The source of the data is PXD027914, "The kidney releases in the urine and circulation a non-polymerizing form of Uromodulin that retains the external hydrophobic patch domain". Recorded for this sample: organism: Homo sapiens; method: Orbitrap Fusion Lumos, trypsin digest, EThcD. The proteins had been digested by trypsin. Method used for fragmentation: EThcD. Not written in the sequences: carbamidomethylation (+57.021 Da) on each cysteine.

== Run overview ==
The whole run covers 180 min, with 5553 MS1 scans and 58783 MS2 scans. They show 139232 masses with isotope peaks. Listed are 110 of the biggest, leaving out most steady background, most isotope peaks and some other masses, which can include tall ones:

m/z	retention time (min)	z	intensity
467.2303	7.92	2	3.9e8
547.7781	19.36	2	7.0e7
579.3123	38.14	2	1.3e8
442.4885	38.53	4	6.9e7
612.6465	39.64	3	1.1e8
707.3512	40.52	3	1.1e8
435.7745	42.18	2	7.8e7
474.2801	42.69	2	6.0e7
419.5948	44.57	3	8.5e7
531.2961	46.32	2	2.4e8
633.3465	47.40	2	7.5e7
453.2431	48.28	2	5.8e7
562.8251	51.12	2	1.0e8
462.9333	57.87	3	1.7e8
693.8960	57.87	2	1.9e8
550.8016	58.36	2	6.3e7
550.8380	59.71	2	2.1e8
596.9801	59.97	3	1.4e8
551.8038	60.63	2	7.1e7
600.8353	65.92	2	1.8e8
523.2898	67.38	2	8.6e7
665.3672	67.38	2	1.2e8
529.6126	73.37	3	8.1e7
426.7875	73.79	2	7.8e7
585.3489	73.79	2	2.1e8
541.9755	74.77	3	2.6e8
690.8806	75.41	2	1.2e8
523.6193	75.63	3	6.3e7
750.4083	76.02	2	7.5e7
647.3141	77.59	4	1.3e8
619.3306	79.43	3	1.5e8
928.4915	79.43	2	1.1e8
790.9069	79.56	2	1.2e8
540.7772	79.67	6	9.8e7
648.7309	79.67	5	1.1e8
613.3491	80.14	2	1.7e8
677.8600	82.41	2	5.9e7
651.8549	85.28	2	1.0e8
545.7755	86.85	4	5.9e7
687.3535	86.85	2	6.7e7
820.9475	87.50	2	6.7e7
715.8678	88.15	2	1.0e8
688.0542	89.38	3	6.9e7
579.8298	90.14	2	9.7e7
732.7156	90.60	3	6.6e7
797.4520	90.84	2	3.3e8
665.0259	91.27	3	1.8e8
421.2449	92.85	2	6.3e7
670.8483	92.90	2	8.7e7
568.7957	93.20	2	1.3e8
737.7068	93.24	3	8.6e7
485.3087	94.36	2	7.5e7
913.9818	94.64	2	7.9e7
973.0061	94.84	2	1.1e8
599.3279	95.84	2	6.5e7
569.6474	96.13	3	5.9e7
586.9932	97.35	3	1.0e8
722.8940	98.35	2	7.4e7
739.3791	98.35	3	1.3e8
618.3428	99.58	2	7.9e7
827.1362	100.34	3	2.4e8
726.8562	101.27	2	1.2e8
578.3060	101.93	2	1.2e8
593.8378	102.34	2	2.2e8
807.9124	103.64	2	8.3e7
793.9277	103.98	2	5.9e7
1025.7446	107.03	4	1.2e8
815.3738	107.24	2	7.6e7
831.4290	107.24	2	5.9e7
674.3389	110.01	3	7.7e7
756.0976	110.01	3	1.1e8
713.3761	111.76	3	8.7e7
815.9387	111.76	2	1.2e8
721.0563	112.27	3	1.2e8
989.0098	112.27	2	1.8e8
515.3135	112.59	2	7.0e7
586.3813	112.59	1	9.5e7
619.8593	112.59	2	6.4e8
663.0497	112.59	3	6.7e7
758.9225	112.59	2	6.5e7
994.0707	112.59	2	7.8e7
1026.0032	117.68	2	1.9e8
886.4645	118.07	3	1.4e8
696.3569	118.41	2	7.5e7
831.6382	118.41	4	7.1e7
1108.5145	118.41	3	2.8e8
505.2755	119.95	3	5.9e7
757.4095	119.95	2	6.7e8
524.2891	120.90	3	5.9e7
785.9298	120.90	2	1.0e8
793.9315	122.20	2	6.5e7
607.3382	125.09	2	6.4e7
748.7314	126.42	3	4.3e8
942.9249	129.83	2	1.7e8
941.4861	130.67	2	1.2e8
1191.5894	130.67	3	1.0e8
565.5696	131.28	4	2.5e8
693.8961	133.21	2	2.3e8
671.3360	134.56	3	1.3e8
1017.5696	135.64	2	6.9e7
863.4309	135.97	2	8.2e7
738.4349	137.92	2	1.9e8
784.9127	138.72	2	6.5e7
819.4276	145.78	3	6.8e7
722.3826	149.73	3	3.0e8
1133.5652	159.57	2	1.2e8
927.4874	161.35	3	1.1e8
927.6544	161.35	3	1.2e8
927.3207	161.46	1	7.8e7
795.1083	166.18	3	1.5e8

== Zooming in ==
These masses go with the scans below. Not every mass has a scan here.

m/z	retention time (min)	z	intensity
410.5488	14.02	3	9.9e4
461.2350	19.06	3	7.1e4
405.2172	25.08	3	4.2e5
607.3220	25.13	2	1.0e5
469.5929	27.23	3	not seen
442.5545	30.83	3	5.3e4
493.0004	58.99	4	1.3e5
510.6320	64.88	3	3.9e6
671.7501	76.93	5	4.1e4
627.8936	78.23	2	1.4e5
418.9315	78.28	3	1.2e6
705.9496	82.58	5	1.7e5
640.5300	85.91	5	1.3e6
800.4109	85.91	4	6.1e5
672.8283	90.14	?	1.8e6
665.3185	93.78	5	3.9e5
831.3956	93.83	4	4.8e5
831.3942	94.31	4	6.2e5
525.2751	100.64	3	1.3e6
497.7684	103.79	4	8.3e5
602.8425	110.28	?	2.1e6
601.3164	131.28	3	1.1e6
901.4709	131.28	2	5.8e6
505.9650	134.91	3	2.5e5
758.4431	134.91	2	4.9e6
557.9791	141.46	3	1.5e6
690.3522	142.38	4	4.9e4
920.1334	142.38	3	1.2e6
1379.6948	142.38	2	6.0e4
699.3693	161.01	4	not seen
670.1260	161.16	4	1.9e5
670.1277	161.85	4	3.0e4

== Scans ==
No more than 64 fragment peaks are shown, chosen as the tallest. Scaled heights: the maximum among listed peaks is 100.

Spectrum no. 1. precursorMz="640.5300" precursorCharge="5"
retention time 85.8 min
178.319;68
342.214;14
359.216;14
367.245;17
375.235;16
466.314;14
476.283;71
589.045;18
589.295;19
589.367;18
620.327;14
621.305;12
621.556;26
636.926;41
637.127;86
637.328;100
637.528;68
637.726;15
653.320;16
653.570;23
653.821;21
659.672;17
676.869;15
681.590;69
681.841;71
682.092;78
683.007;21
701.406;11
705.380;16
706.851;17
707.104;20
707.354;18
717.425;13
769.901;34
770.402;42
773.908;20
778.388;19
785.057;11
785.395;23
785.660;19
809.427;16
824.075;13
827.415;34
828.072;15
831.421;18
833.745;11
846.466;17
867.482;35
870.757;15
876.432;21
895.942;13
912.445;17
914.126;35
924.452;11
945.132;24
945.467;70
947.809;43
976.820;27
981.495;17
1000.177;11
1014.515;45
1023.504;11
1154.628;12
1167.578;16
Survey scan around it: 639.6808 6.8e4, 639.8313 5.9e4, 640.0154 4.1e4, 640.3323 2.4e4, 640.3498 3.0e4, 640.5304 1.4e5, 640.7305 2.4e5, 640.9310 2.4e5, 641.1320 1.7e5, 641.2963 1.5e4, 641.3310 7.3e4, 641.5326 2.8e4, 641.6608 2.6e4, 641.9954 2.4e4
Interpreted peaks: y3 at 375.235, y4 at 476.283, y5 at 589.367, y6 at 717.425, y7 at 846.466, y18+++ at 659.672, z3 at 359.216, z6 at 701.406, z10 at 1154.628, z14++ at 773.908, z15++ at 831.421, z17++ at 924.452, z22+++ at 778.388, z23+++ at 824.075, z26+++ at 945.132, b17++ at 895.942, b22+++ at 785.057, b23+++ at 828.072, b24+++ at 870.757, c3 at 367.245, c4 at 466.314, c7 at 867.482, c11++ at 620.327, c12++ at 676.869, c13++ at 705.380, c14++ at 769.901, c15++ at 827.415, c19++ at 1023.504, c23+++ at 833.745, c24+++ at 876.432, c25+++ at 914.126, c26+++ at 947.809, c27+++ at 976.820, c28+++ at 1014.515, c8-H at 981.495, prec-H2O^5 at 636.926, prec-NH3^5 at 637.127, prec-NH3^5 M+1 at 637.328, prec-NH3^5 M+2 at 637.528, prec-NH3^5 M+3 at 637.726, c14++ M+1 at 770.402, b22+++ M+1 at 785.395, z26+++ M+1 at 945.467
Best hit: VIHVYTHDSIGLGEDGPTHQPVEQLTSLR
Estimated probability: 99%
Alternative assignments: none

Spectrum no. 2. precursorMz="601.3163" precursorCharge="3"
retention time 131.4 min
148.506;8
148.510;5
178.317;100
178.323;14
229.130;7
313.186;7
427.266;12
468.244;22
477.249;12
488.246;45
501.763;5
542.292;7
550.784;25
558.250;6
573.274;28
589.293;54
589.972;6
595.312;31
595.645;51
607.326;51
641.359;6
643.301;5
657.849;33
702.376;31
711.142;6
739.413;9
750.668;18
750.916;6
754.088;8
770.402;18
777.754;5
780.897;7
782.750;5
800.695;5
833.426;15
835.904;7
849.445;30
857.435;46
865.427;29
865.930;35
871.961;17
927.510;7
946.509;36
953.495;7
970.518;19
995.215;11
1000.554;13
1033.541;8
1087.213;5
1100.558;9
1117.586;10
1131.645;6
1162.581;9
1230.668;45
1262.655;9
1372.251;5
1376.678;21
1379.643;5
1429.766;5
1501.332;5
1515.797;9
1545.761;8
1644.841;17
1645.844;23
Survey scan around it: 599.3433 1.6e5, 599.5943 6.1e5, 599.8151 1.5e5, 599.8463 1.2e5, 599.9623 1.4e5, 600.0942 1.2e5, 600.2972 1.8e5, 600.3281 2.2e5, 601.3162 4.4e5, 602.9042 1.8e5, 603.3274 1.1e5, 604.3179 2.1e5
Interpreted peaks: y4 at 488.246, y5 at 589.293, y6 at 702.376, y7 at 849.445, y14++ at 780.897, z5 at 573.274, z7 at 833.426, z8 at 946.509, z9 at 1033.541, z10 at 1162.581, z12 at 1376.678, b3 at 313.186, b9 at 953.495, b10 at 1100.558, c4 at 427.266, c5 at 542.292, c6 at 641.359, c7 at 770.402, c8 at 857.435, c9 at 970.518, c10 at 1117.586, c11 at 1230.668, c14 at 1515.797, c15 at 1644.841, z11+H at 1262.655, prec-H2O+++ at 595.312, prec-H2O+++ M+1 at 595.645, c15 M+1 at 1645.844
Best hit: QLAPDVESLFLTPSER
Estimated probability: 99%
Alternative assignments: none

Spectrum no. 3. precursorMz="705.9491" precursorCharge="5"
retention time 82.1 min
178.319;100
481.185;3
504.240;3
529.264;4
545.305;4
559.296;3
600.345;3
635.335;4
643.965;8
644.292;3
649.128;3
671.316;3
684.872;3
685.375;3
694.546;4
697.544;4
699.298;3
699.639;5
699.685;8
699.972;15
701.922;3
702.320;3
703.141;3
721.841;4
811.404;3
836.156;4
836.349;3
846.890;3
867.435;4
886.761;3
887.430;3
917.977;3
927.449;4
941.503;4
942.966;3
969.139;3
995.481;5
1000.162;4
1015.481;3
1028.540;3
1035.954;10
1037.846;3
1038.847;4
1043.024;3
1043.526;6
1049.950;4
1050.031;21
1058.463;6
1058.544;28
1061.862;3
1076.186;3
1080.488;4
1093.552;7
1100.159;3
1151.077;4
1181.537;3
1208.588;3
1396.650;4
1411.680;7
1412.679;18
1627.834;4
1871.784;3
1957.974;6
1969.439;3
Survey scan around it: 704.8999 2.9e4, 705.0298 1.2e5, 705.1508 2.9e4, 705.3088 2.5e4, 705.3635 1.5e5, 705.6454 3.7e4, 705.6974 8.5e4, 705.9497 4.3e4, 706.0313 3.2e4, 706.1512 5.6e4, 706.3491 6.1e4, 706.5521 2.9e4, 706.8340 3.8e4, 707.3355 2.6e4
Interpreted peaks: y26+++ at 1000.162, z4 at 529.264, z5 at 644.292, z11++ at 671.316, z12++ at 721.841, z14++ at 846.890, z17++ at 1015.481, b10 at 1058.544, c5 at 545.305, c12++ at 635.335, c13++ at 684.872, c17++ at 917.977, c19++ at 1043.024, c20++ at 1093.552, c13++ M+1 at 685.375, c19++ M+1 at 1043.526
Best hit: AVNDKFGIVNGHVETVHSYTNDQNLIDNFHK
Estimated probability: 90%
Alternative assignments: none

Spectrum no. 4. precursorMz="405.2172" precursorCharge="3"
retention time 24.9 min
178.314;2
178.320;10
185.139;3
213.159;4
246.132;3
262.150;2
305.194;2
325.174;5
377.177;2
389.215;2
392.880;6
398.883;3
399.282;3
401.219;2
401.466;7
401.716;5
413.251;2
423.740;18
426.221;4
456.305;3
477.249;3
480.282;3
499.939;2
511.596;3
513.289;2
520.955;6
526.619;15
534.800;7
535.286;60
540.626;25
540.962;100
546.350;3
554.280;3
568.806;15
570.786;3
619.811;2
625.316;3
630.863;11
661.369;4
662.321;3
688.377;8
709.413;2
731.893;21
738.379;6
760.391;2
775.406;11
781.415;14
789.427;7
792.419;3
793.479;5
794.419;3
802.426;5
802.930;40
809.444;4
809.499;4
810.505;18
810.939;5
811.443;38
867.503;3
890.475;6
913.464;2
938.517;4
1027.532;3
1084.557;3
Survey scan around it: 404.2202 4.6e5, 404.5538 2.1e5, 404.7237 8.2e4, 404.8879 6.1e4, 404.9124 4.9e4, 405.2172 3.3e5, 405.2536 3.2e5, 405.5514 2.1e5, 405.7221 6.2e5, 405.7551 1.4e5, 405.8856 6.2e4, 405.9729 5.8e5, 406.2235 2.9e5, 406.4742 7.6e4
Interpreted peaks: y8 at 867.503, y10++ at 513.289, z3 at 325.174, z4 at 426.221, z5 at 554.280, z6 at 625.316, z9 at 938.517, c5 at 477.249, c7 at 661.369, c8 at 789.427, c9 at 890.475, c10 at 1027.532, c11 at 1084.557
Best hit: MGASILAQTHGK
Estimated probability: 90%
Alternative assignments: none

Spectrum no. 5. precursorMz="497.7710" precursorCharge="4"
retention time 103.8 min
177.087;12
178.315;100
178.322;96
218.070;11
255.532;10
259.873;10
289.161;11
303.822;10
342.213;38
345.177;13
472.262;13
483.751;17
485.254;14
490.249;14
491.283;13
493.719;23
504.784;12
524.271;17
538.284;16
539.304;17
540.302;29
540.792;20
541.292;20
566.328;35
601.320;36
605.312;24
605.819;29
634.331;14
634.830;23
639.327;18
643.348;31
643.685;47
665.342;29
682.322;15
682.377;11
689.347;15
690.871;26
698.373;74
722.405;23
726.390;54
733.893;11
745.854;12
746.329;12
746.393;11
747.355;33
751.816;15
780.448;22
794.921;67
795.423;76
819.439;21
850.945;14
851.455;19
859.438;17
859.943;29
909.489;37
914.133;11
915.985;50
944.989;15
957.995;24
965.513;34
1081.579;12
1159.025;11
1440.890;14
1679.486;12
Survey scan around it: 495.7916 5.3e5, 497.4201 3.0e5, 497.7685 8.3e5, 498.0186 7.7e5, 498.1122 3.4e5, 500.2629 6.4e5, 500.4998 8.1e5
Interpreted peaks: y13++ at 698.373, y14++ at 733.893, z4 at 538.284, z6 at 722.405, z10++ at 540.792, z11++ at 605.312, c2 at 289.161, c4 at 539.304, c7 at 780.448, c8 at 909.489, c9++ at 504.784, c10++ at 540.302, c11++ at 605.819, c12++ at 634.331, c13++ at 690.871, c14++ at 726.390, c15++ at 794.921, c16++ at 859.438, c17++ at 915.985, z10+H at 1081.579, b7-NH3 at 746.393, z10++ M+1 at 541.292, c15++ M+1 at 795.423, c16++ M+1 at 859.943
Best hit: DRLHALGEVAMGLAHEIR
Estimated probability: 90%
Alternative assignments: none

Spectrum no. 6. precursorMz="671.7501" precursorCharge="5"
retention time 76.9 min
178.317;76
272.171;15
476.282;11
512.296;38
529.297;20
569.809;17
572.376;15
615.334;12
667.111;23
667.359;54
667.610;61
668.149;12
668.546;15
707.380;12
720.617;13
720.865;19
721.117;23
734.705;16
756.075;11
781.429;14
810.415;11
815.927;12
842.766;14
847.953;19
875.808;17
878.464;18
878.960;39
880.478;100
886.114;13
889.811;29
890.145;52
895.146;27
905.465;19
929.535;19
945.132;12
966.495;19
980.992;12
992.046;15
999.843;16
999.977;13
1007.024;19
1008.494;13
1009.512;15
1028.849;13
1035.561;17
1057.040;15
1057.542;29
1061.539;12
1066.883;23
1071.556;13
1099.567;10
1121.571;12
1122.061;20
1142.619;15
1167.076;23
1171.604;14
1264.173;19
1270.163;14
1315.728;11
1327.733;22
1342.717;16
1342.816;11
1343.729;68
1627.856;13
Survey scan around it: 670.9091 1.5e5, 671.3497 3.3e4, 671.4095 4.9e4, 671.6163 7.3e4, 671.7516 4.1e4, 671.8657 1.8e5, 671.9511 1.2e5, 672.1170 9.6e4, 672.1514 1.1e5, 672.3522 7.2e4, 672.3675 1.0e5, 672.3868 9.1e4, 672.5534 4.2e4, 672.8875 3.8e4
Against scan 1, the neutral mass is about 156.10 Da heavier. Shared peaks include that scan's y4 and z26+++. Shifted by that mass, divided by the ion's charge: scan 1's c14++ to 847.953 (c15++ here), c15++ to 905.465 (c16++ here), c26+++ to 999.843 (c27+++ here), c27+++ to 1028.849 (c28+++ here).
Interpreted peaks: y4 at 476.282, y29+++ at 1066.883, z18++ at 980.992, z19++ at 1009.512, z22++ at 1167.076, z26+++ at 945.132, z29+++ at 1061.539, c8++ at 512.296, c9++ at 569.809, c15++ at 847.953, c16++ at 905.465, c20+++ at 734.705, c23+++ at 842.766, c27+++ at 999.843, c28+++ at 1028.849, prec-H2O^5 at 668.149
Best hit: RVIHVYTHDSIGLGEDGPTHQPVEQLTSLR
Estimated probability: 90%
Alternative assignments: none

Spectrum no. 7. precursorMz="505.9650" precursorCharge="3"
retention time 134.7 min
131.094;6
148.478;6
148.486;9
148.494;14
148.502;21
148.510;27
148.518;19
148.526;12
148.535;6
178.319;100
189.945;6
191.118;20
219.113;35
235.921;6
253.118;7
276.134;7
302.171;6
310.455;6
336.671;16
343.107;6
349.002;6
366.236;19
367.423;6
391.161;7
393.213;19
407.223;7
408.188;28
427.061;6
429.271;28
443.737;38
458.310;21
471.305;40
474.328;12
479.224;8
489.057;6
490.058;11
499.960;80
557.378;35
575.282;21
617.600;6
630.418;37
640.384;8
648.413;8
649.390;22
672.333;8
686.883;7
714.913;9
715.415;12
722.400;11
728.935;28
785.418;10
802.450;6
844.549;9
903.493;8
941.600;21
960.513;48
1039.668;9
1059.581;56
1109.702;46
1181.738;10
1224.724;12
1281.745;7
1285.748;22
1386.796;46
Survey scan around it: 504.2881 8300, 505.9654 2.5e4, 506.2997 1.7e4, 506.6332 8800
Interpreted peaks: y4 at 474.328, y6 at 630.418, y7++ at 366.236, y8 at 844.549, y9 at 941.600, y9++ at 471.305, y13++ at 649.390, z1 at 131.094, z4 at 458.310, z5 at 557.378, z11 at 1109.702, z12 at 1224.724, z13 at 1281.745, z14++ at 714.913, b2 at 219.113, b3 at 276.134, b4 at 391.161, b6 at 575.282, b7 at 672.333, b8 at 785.418, c4 at 408.188, c5 at 479.224, c8 at 802.450, c9 at 903.493, c10 at 960.513, c11 at 1059.581, c13 at 1285.748, c14 at 1386.796, y13-H2O++ at 640.384, z10+H at 1039.668, a2 at 191.118, prec-H2O+++ at 499.960, z14++ M+1 at 715.415
Best hit: AFGDALPLTGVILTK
Estimated probability: 99%
Alternative assignments: none

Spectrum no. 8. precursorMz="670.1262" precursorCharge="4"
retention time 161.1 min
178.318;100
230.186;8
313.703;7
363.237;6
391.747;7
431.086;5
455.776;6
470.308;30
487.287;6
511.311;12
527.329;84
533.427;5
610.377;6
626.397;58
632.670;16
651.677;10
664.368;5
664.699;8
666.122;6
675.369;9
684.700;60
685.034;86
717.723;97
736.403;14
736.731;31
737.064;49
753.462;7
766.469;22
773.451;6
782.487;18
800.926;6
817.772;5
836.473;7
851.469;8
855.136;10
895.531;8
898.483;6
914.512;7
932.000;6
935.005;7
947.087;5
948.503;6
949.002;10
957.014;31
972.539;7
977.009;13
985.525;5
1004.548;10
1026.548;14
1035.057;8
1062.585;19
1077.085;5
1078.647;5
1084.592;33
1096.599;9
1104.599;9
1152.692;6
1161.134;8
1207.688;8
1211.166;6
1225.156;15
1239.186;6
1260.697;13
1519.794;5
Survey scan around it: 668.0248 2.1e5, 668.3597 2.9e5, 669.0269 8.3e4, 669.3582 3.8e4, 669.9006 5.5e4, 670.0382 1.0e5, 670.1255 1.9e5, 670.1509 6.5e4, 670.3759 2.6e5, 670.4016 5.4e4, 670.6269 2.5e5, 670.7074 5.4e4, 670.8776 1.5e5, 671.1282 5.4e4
Interpreted peaks: y4 at 470.308, y5 at 527.329, y6 at 626.397, y6++ at 313.703, y7++ at 363.237, y8 at 782.487, y8++ at 391.747, y9++ at 455.776, z5 at 511.311, z6 at 610.377, z8 at 766.469, z11 at 1078.647, z12 at 1207.688, z18++ at 914.512, z21++ at 1096.599, z23++ at 1225.156, b17++ at 948.503, b17+++ at 632.670, b18++ at 977.009, b18+++ at 651.677, b19++ at 1026.548, b19+++ at 684.700, b20+++ at 717.723, b21++ at 1104.599, b21+++ at 736.731, c2 at 230.186, c4 at 487.287, c7 at 851.469, c13++ at 736.403, c14++ at 800.926, c17++ at 957.014, c18++ at 985.525, c19++ at 1035.057, c20++ at 1084.592, c23++ at 1211.166, c24++ at 1260.697, z9+H at 895.531, b19+++ M+1 at 685.034, b21+++ M+1 at 737.064, b17++ M+1 at 949.002
Best hit: VLEQHINDAIHALEALQGVVGPVVR
Estimated probability: 99%
Alternative assignments: none

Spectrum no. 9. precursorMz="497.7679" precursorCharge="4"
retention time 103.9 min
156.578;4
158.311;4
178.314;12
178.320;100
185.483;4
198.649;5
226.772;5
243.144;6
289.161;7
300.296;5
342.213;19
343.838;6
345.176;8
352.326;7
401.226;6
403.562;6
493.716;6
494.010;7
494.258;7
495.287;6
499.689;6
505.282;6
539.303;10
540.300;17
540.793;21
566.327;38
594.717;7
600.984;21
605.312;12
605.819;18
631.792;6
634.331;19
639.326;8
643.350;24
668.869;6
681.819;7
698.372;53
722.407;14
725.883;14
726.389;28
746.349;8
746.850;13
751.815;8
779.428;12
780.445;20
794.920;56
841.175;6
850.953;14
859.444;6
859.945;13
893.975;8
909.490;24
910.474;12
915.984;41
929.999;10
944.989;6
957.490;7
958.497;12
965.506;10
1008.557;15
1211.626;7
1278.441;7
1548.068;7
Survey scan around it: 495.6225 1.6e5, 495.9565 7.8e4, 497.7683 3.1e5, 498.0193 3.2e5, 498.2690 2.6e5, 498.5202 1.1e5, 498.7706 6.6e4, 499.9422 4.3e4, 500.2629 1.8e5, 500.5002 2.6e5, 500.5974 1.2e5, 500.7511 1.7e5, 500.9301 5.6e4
The same precursor as scan 5 and at about the same time. The peaks in common include scan 5's c14++, c15++, c16++, c17++, y13++, z6, z10++ and z11++.
Interpreted peaks: y13++ at 698.372, z3 at 401.226, z6 at 722.407, z7 at 779.428, z8 at 910.474, z10++ at 540.793, z11++ at 605.312, z14++ at 725.883, z16++ at 850.953, c2 at 289.161, c4 at 539.303, c7 at 780.445, c8 at 909.490, c9 at 1008.557, c10++ at 540.300, c11++ at 605.819, c12++ at 634.331, c14++ at 726.389, c15++ at 794.920, c16++ at 859.444, c17++ at 915.984
Best hit: DRLHALGEVAMGLAHEIR
Estimated probability: 99%
Alternative assignments: none

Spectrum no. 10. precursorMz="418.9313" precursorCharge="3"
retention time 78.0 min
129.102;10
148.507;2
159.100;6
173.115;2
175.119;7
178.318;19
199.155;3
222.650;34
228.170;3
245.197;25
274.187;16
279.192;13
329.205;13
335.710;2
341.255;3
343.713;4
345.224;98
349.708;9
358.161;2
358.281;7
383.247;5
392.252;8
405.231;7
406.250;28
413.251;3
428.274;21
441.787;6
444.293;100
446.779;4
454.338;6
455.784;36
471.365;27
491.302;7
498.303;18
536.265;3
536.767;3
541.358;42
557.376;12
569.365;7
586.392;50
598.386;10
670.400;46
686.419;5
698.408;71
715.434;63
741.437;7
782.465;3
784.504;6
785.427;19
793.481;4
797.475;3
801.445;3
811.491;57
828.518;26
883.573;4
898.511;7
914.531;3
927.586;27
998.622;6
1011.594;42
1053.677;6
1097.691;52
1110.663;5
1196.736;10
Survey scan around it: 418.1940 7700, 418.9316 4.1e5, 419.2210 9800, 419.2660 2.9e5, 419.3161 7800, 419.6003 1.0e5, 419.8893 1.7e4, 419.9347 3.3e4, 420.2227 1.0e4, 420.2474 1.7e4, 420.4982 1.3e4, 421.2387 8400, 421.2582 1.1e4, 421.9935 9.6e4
Interpreted peaks: y1 at 175.119, y2 at 274.187, y3 at 345.224, y3++ at 173.115, y4 at 444.293, y4++ at 222.650, y5 at 557.376, y5++ at 279.192, y6 at 686.419, y6++ at 343.713, y7 at 801.445, y8 at 914.531, z1 at 159.100, z3 at 329.205, z4 at 428.274, z5 at 541.358, z6 at 670.400, z7 at 785.427, z8 at 898.511, z9 at 1011.594, z10 at 1110.663, b2 at 228.170, b3 at 341.255, b4 at 454.338, b5 at 569.365, b6 at 698.408, b6++ at 349.708, b7 at 811.491, b7++ at 406.250, b8++ at 455.784, b9++ at 491.302, c2 at 245.197, c3 at 358.281, c4 at 471.365, c5 at 586.392, c6 at 715.434, c7 at 828.518, c8 at 927.586, c9 at 998.622, c10 at 1097.691, b7-H2O at 793.481, b8-H2O++ at 446.779, prec-NH3+++ at 413.251, int IDE at 358.161
Best hit: KVLIDELVAVR
Estimated probability: 99%
Alternative assignments: none

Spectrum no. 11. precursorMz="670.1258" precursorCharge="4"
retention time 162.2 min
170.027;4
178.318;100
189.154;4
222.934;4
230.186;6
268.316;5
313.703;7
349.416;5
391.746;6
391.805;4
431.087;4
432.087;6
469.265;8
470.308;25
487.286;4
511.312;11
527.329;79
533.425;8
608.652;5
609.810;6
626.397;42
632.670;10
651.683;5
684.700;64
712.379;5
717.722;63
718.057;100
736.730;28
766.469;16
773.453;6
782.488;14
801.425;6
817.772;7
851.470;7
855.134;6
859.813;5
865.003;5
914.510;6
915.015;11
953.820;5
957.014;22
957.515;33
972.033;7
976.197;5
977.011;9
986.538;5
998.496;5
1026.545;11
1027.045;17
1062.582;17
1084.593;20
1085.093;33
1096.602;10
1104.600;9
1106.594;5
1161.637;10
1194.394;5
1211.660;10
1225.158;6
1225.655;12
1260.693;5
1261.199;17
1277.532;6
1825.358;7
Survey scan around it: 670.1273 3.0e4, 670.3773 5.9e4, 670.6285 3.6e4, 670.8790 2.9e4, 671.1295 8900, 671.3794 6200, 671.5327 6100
The same precursor as scan 8. The peaks in common include that scan's y6++, y8, y8++, z5, z8, z18++, z21++ and z23++.
Interpreted peaks: y4 at 470.308, y5 at 527.329, y6 at 626.397, y6++ at 313.703, y8 at 782.488, y8++ at 391.746, y17++ at 865.003, z5 at 511.312, z8 at 766.469, z18++ at 914.510, z21++ at 1096.602, z23++ at 1225.158, b17+++ at 632.670, b18++ at 977.011, b18+++ at 651.683, b19++ at 1026.545, b19+++ at 684.700, b20+++ at 717.722, b21++ at 1104.600, b21+++ at 736.730, c2 at 230.186, c4 at 487.286, c7 at 851.470, c17++ at 957.014, c20++ at 1084.593, c22++ at 1161.637, c24++ at 1260.693, b20+++ M+1 at 718.057, z18++ M+1 at 915.015, c17++ M+1 at 957.515, b19++ M+1 at 1027.045, c20++ M+1 at 1085.093, z23++ M+1 at 1225.655
Best hit: VLEQHINDAIHALEALQGVVGPVVR
Estimated probability: 90%
Alternative assignments: none

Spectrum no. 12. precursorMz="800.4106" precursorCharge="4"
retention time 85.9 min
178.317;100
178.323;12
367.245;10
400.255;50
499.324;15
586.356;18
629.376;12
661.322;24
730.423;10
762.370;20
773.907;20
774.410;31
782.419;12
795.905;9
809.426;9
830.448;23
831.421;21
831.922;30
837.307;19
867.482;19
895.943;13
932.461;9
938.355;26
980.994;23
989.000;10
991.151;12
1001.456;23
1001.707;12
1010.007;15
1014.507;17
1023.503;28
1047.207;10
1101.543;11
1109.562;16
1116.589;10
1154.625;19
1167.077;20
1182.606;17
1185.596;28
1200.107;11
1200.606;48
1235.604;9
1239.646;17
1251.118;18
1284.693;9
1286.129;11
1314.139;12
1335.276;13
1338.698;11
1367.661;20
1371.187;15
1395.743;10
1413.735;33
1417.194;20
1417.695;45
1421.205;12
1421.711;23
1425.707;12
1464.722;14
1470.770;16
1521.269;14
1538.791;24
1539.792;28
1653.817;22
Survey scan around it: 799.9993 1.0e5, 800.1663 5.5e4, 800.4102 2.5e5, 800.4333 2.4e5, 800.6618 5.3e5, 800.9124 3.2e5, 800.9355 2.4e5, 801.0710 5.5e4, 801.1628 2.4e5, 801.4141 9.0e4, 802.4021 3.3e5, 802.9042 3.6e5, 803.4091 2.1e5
Same neutral mass as scan 1, in a different charge state and at about the same time. Recurring here: scan 1's b17++, c3, c7, c19++, c28+++, z10, z14++ and z15++.
Interpreted peaks: y17++ at 932.461, y18++ at 989.000, z7 at 830.448, z10 at 1154.625, z14++ at 773.907, z15++ at 831.421, z18++ at 980.994, z21++ at 1109.562, z22++ at 1167.077, z23++ at 1235.604, z24++ at 1286.129, z25++ at 1367.661, z26++ at 1417.194, b17++ at 895.943, c3 at 367.245, c5 at 629.376, c6 at 730.423, c7 at 867.482, c11 at 1239.646, c14 at 1538.791, c15 at 1653.817, c19++ at 1023.503, c22++ at 1185.596, c24++ at 1314.139, c26++ at 1421.205, c27++ at 1464.722, c28++ at 1521.269, c28+++ at 1014.507, prec-H2O++++ at 795.905, z14++ M+1 at 774.410, z15++ M+1 at 831.922, z26++ M+1 at 1417.695, c26++ M+1 at 1421.711, c14 M+1 at 1539.792
Best hit: VIHVYTHDSIGLGEDGPTHQPVEQLTSLR
Estimated probability: 99%
Alternative assignments: none
Likely interfering peptide: GLEVTDSGAAISVPVGK (2+, m/z 800.43): y4 at 400.255, y5 at 499.324, y6 at 586.356, b12 at 1101.543, b13 at 1200.606

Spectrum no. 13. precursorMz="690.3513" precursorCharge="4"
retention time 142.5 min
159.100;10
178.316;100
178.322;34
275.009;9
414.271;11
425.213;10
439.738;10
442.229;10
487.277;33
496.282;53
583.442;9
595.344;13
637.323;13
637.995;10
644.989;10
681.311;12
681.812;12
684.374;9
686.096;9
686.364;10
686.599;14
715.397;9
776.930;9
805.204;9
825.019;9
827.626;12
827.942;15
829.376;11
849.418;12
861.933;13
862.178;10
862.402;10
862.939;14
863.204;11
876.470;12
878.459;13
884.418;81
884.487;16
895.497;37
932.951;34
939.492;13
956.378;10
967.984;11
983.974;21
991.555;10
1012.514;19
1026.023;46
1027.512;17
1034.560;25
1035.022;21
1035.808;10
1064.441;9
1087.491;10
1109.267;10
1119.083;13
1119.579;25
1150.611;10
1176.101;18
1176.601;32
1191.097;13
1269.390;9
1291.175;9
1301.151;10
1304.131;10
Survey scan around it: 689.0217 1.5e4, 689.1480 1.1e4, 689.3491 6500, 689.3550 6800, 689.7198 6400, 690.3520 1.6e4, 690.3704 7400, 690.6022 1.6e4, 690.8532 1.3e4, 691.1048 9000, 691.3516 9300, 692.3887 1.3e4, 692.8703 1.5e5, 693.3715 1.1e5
Interpreted peaks: y3 at 425.213, y7 at 849.418, y15++ at 884.418, z1 at 159.100, z16++ at 932.951, b9++ at 439.738, b10 at 991.555, b10++ at 496.282, c9 at 895.497, c19++ at 1012.514, c21++ at 1119.083, c22++ at 1176.101, c24++ at 1301.151, b10-H2O++ at 487.277, prec-NH3++++ at 686.096, c21++ M+1 at 1119.579, c22++ M+1 at 1176.601
Best hit: HAIGGVLETLPAQMAFLCPNVNSYR
Estimated probability: 90%
Alternative assignments: none

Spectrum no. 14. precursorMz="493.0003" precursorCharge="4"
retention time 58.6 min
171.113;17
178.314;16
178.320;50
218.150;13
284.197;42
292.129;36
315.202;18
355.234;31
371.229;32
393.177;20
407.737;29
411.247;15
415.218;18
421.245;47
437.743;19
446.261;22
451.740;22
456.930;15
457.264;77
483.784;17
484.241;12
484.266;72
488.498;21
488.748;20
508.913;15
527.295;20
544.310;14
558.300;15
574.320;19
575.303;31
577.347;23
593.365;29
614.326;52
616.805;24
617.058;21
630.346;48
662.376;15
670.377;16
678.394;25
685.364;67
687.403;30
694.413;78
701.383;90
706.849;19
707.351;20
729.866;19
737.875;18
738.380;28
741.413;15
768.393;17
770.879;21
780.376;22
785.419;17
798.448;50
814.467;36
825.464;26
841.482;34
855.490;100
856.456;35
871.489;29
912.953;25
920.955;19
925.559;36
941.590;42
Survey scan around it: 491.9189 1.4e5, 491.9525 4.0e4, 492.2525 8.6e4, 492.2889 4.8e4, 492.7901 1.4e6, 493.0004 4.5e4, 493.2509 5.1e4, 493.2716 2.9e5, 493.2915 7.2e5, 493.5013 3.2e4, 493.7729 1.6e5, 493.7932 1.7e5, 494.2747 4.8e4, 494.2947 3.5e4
Interpreted peaks: y4 at 446.261, y5 at 574.320, y16++ at 920.955, z5 at 558.300, z14++ at 780.376, z16++ at 912.953, c3 at 411.247, c12++ at 706.849, c13++ at 770.879, prec-H2O++++ at 488.498, prec-H2O++++ M+1 at 488.748, c12++ M+1 at 707.351
Best hit: QHKDQLSSIDGWQIEGK
Estimated probability: 65%
Alternative assignments: QHKDQLSSLDGWQIEGK (25%)
The sequence fits with Ile and with Leu.
Likely interfering peptide: IGIASLDAPK (2+, m/z 492.79): b2 at 171.113, b3 at 284.197, y3 at 315.202, b4 at 355.234, y6 at 630.346, b7 at 670.377, y7 at 701.383, b8 at 741.413, y8 at 814.467, y9 at 871.489

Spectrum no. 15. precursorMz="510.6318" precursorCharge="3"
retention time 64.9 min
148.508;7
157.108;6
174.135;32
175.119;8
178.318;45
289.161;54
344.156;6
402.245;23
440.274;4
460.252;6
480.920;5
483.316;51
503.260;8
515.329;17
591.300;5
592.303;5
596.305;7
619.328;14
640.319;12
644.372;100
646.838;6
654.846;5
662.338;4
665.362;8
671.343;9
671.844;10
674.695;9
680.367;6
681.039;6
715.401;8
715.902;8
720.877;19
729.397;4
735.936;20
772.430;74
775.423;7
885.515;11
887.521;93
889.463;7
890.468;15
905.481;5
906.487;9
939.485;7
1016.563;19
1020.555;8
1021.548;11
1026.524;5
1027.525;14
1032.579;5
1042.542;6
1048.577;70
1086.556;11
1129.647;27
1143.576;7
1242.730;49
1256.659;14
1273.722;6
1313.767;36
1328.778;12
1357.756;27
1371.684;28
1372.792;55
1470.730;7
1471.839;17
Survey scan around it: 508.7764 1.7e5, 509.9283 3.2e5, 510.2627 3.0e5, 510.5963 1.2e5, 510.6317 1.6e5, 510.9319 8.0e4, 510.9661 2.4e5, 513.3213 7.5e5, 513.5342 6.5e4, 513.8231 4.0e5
Interpreted peaks: y1 at 175.119, y8 at 1032.579, z4 at 483.316, z7 at 887.521, z8 at 1016.563, z9 at 1129.647, z10 at 1242.730, z11 at 1357.756, c1 at 174.135, c2 at 289.161, c3 at 402.245, c4 at 515.329, c5 at 644.372, c6 at 772.430, c7 at 885.515, c8 at 1048.577, c10 at 1273.722, c11 at 1372.792, y1-H2O at 157.108
Best hit: RDLLEQLYKPVR
Estimated probability: 99%
Alternative assignments: none

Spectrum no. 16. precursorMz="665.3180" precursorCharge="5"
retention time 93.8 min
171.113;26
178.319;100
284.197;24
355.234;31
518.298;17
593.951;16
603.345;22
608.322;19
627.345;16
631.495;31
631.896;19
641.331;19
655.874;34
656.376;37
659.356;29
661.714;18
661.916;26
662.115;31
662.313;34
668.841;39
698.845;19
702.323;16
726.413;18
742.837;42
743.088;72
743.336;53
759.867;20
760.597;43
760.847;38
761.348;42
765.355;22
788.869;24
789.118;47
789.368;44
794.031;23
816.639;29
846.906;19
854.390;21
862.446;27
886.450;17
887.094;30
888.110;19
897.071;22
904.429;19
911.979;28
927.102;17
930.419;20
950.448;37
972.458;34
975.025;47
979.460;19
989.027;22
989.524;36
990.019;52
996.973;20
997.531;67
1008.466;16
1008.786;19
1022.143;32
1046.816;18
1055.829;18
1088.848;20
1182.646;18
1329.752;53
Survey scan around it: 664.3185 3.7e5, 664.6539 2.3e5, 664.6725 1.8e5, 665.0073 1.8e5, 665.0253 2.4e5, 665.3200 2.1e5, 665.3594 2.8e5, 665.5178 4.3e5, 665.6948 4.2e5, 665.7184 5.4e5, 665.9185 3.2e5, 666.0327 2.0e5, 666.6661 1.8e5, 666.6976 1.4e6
Interpreted peaks: y12++ at 641.331, y13++ at 698.845, y20+++ at 743.336, z25+++ at 930.419, b2 at 171.113, b3 at 284.197, b4 at 355.234, b5 at 518.298, c15++ at 846.906, c17++ at 972.458, c21+++ at 794.031, c26+++ at 950.448, c27+++ at 979.460, c28+++ at 1022.143, c29+++ at 1055.829, z6+H at 662.313, c11-H at 1182.646, prec-H2O^5 at 661.714, prec-NH3^5 at 661.916, prec-NH3^5 M+1 at 662.115
Best hit: GLLAYTELPHASCDFNHDPHSAIVDASQTR
Estimated probability: 90%
Alternative assignments: none

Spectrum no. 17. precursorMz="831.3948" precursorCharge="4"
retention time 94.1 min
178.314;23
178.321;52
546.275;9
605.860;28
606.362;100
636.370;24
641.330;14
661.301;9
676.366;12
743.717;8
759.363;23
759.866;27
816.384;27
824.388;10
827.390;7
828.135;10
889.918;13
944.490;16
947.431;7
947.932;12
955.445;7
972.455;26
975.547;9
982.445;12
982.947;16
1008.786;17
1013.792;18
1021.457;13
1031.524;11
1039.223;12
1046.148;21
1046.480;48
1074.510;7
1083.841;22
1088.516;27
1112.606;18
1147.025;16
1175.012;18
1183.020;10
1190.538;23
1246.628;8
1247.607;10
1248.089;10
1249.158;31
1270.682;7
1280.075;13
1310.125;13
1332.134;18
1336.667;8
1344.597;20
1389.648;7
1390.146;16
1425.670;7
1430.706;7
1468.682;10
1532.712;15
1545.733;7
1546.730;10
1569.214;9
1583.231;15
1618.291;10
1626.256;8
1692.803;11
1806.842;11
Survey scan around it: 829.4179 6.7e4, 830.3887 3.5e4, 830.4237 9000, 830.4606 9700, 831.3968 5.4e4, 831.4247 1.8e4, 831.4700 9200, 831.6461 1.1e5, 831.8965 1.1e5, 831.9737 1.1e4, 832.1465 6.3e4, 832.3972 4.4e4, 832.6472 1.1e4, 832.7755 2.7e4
Interpreted peaks: y12++ at 641.330, y15++ at 824.388, y17++ at 955.445, y21++ at 1183.020, y27+++ at 1013.792, z5 at 546.275, z6 at 661.301, z9 at 944.490, z10 at 1031.524, z14++ at 759.363, z15++ at 816.384, z16++ at 889.918, z17++ at 947.431, z21++ at 1175.012, z23++ at 1280.075, z24++ at 1344.597, z28+++ at 1046.148, z29+++ at 1083.841, b18++ at 1021.457, c6 at 636.370, c9 at 975.547, c10 at 1112.606, c12 at 1270.682, c13 at 1430.706, c14 at 1545.733, c15 at 1692.803, c16 at 1806.842, c17++ at 972.455, c20++ at 1147.025, c21++ at 1190.538, c24++ at 1332.134, c25++ at 1389.648, c27++ at 1468.682, c28++ at 1532.712, c29++ at 1583.231, z14++ M+1 at 759.866, z17++ M+1 at 947.932, z28+++ M+1 at 1046.480, c25++ M+1 at 1390.146, c14 M+1 at 1546.730
Best hit: GLLAYTELPHASCDFNHDPHSAIVDASQTR
Estimated probability: 99%
Alternative assignments: none

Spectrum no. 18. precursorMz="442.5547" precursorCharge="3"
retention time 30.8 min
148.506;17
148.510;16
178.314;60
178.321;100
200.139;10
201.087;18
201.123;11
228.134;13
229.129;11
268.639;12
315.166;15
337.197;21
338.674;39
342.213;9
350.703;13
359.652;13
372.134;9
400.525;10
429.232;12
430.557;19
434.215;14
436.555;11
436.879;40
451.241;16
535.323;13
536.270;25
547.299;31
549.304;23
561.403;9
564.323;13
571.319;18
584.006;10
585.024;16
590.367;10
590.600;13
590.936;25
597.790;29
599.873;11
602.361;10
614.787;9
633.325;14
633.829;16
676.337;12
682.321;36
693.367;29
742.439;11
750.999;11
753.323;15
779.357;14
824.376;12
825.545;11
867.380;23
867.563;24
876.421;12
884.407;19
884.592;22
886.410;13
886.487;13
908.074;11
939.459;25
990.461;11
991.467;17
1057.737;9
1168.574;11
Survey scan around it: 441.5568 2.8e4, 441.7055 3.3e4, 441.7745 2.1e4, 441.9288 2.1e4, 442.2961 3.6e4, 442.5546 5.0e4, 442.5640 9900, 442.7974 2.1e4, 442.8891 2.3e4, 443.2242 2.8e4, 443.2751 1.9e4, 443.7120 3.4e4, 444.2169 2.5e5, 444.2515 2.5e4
Interpreted peaks: y4 at 536.270, y4++ at 268.639, y6 at 779.357, z7 at 876.421, z8 at 990.461, b3 at 434.215, b4 at 547.299, b5 at 676.337, b5++ at 338.674, c2 at 337.197, c3 at 451.241, c4 at 564.323, c5 at 693.367, z8+H at 991.467, prec-H2O+++ at 436.555, prec-NH3+++ at 436.879
Best hit: RYNIENPYEK
Estimated probability: 99%
Alternative assignments: none

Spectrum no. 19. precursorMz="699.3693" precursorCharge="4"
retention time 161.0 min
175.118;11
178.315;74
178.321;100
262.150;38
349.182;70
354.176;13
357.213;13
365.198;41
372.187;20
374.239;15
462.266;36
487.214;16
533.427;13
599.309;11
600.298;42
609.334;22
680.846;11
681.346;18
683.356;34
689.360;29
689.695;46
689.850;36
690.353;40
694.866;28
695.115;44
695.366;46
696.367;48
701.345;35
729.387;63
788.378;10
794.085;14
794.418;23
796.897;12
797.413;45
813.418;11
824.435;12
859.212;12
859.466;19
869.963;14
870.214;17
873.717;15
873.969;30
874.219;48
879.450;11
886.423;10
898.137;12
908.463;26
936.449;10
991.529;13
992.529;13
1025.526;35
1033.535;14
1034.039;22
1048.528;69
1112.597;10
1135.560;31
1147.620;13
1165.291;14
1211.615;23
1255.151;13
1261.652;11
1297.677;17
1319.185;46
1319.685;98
Interpreted peaks: y1 at 175.118, y6 at 729.387, y6++ at 365.198, y22+++ at 813.418, z22++ at 1211.615, b4 at 357.213, b20++ at 1033.535, c4 at 374.239, c19++ at 991.529, c24++ at 1255.151, c25++ at 1319.185, prec-H2O++++ at 694.866, prec-NH3++++ at 695.115, prec-NH3++++ M+1 at 695.366, b20++ M+1 at 1034.039, c25++ M+1 at 1319.685
Best hit: SGLVLPALSLGLWHNFGDSTPIDTQR
Estimated probability: 60%
Alternative assignments: none

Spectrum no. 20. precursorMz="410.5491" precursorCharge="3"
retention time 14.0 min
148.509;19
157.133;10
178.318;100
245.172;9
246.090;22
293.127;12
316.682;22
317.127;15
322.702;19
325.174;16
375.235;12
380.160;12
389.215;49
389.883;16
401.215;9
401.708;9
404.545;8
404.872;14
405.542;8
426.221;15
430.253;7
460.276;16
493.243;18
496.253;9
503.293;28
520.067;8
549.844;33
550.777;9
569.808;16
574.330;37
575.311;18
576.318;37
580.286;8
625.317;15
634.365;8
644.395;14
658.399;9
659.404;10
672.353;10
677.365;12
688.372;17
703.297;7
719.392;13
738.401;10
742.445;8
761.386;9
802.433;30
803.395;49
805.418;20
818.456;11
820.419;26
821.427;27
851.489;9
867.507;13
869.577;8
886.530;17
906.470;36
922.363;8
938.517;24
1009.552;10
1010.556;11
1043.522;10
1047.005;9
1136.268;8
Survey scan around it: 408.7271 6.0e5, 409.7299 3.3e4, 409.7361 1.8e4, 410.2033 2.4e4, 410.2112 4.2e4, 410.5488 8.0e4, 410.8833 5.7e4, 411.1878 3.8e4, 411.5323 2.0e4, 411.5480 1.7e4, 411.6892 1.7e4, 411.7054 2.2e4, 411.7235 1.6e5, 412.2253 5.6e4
Against scan 4, this peptide measures about 16.00 Da heavier. Recurring here: scan 4's y8, z3, z4, z6 and z9. Shifted by that mass: scan 4's c5 to 493.243, c7 to 677.365, c8 to 805.418, c9 to 906.470, c10 to 1043.522.
Interpreted peaks: y8 at 867.507, z3 at 325.174, z4 at 426.221, z6 at 625.317, z7 at 738.401, z8 at 851.489, z9 at 938.517, z10 at 1009.552, c3 at 293.127, c4 at 380.160, c5 at 493.243, c7 at 677.365, c8 at 805.418, c9 at 906.470, c10 at 1043.522, c11++ at 550.777, z10+H at 1010.556, prec-CH4SO+++ at 389.215, prec-H2O+++ at 404.545, prec-NH3+++ at 404.872
Best hit: M(+15.99)GASILAQTHGK
Estimated probability: 99%
Alternative assignments: none

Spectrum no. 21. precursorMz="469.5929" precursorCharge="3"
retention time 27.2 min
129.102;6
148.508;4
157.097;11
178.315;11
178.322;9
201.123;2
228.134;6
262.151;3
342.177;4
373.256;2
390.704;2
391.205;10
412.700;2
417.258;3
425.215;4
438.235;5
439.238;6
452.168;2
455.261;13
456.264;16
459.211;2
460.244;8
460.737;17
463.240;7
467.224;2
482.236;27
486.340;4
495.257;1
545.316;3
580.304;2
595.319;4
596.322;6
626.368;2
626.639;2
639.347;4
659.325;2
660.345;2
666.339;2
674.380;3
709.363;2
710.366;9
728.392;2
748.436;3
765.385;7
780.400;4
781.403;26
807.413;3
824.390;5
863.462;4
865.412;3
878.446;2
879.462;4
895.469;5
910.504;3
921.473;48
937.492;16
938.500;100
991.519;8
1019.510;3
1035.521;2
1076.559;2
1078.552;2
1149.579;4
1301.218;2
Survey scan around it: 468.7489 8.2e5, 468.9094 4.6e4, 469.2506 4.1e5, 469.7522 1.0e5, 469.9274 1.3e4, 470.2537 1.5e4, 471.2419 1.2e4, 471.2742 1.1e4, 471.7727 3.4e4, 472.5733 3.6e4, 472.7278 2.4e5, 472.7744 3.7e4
Interpreted peaks: z4 at 417.258, z5 at 545.316, z6 at 660.345, z7 at 807.413, z9 at 1035.521, c3 at 373.256, c4 at 486.340, c6 at 748.436, c7 at 863.462, c8 at 991.519, c9 at 1078.552, c11++ at 639.347, y1-H2O at 129.102
Best hit: KINLDFDQSAKK
Estimated probability: 90%
Alternative assignments: none
Likely interfering peptide: GVANIGYSR (2+, m/z 468.75): b2 at 157.097, b3 at 228.134, y2 at 262.151, b4 at 342.177, y3 at 425.215, b5 at 455.261, y4 at 482.236, y5 at 595.319, y6 at 709.363, y7 at 780.400

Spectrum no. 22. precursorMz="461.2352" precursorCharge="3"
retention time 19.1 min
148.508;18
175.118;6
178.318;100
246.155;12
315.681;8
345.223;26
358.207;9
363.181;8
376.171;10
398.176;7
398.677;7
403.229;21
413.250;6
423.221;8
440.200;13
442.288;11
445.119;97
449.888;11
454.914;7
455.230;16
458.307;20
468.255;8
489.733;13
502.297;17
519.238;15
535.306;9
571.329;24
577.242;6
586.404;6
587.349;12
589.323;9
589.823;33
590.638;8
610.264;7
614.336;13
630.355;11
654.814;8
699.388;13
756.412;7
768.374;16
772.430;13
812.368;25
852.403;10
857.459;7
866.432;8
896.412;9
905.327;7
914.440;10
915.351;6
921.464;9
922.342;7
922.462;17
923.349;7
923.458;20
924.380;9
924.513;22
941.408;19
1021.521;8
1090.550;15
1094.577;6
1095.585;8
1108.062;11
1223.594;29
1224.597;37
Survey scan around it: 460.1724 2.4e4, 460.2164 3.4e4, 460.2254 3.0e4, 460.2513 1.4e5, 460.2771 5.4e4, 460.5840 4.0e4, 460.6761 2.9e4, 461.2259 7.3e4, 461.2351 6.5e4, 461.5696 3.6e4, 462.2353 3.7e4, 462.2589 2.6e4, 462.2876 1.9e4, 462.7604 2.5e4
Interpreted peaks: y1 at 175.118, y2 at 246.155, y3 at 345.223, y4 at 458.307, y5 at 587.349, y6++ at 358.207, y7 at 772.430, z4 at 442.288, z5 at 571.329, z6 at 699.388, z7 at 756.412, z8 at 857.459, b5 at 610.264, b7++ at 398.176, b8 at 924.380, b9++ at 519.238, c3 at 363.181, c7 at 812.368, c8 at 941.408, c11 at 1224.597, z9+H at 1021.521, c11-H at 1223.594, prec-H2O+++ at 455.230, b7++ M+1 at 398.677
Best hit: KGCYTGQEIVAR
Estimated probability: 99%
Alternative assignments: none

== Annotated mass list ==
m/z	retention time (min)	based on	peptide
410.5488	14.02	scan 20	M(+15.99)GASILAQTHGK
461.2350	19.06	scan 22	KGCYTGQEIVAR
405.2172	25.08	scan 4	MGASILAQTHGK
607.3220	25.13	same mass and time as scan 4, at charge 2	MGASILAQTHGK
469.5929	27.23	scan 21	KINLDFDQSAKK
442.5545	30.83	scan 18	RYNIENPYEK
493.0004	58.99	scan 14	QHKDQLSSIDGWQIEGK (I or L uncertain)
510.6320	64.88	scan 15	RDLLEQLYKPVR
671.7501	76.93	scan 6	RVIHVYTHDSIGLGEDGPTHQPVEQLTSLR
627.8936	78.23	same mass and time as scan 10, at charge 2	KVLIDELVAVR
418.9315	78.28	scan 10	KVLIDELVAVR
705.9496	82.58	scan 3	AVNDKFGIVNGHVETVHSYTNDQNLIDNFHK
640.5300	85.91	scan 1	VIHVYTHDSIGLGEDGPTHQPVEQLTSLR
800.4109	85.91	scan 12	VIHVYTHDSIGLGEDGPTHQPVEQLTSLR
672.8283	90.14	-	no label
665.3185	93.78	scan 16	GLLAYTELPHASCDFNHDPHSAIVDASQTR
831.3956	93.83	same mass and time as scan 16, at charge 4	GLLAYTELPHASCDFNHDPHSAIVDASQTR
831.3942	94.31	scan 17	GLLAYTELPHASCDFNHDPHSAIVDASQTR
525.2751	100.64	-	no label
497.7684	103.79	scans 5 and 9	DRLHALGEVAMGLAHEIR
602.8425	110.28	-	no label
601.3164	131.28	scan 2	QLAPDVESLFLTPSER
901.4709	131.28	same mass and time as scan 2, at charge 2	QLAPDVESLFLTPSER
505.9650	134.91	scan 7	AFGDALPLTGVILTK
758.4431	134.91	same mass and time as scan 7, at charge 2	AFGDALPLTGVILTK
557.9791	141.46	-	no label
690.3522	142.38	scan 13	HAIGGVLETLPAQMAFLCPNVNSYR
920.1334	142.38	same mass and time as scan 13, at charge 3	HAIGGVLETLPAQMAFLCPNVNSYR
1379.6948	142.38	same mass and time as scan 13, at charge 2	HAIGGVLETLPAQMAFLCPNVNSYR
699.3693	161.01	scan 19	SGLVLPALSLGLWHNFGDSTPIDTQR (uncertain)
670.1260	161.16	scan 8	VLEQHINDAIHALEALQGVVGPVVR
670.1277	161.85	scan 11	VLEQHINDAIHALEALQGVVGPVVR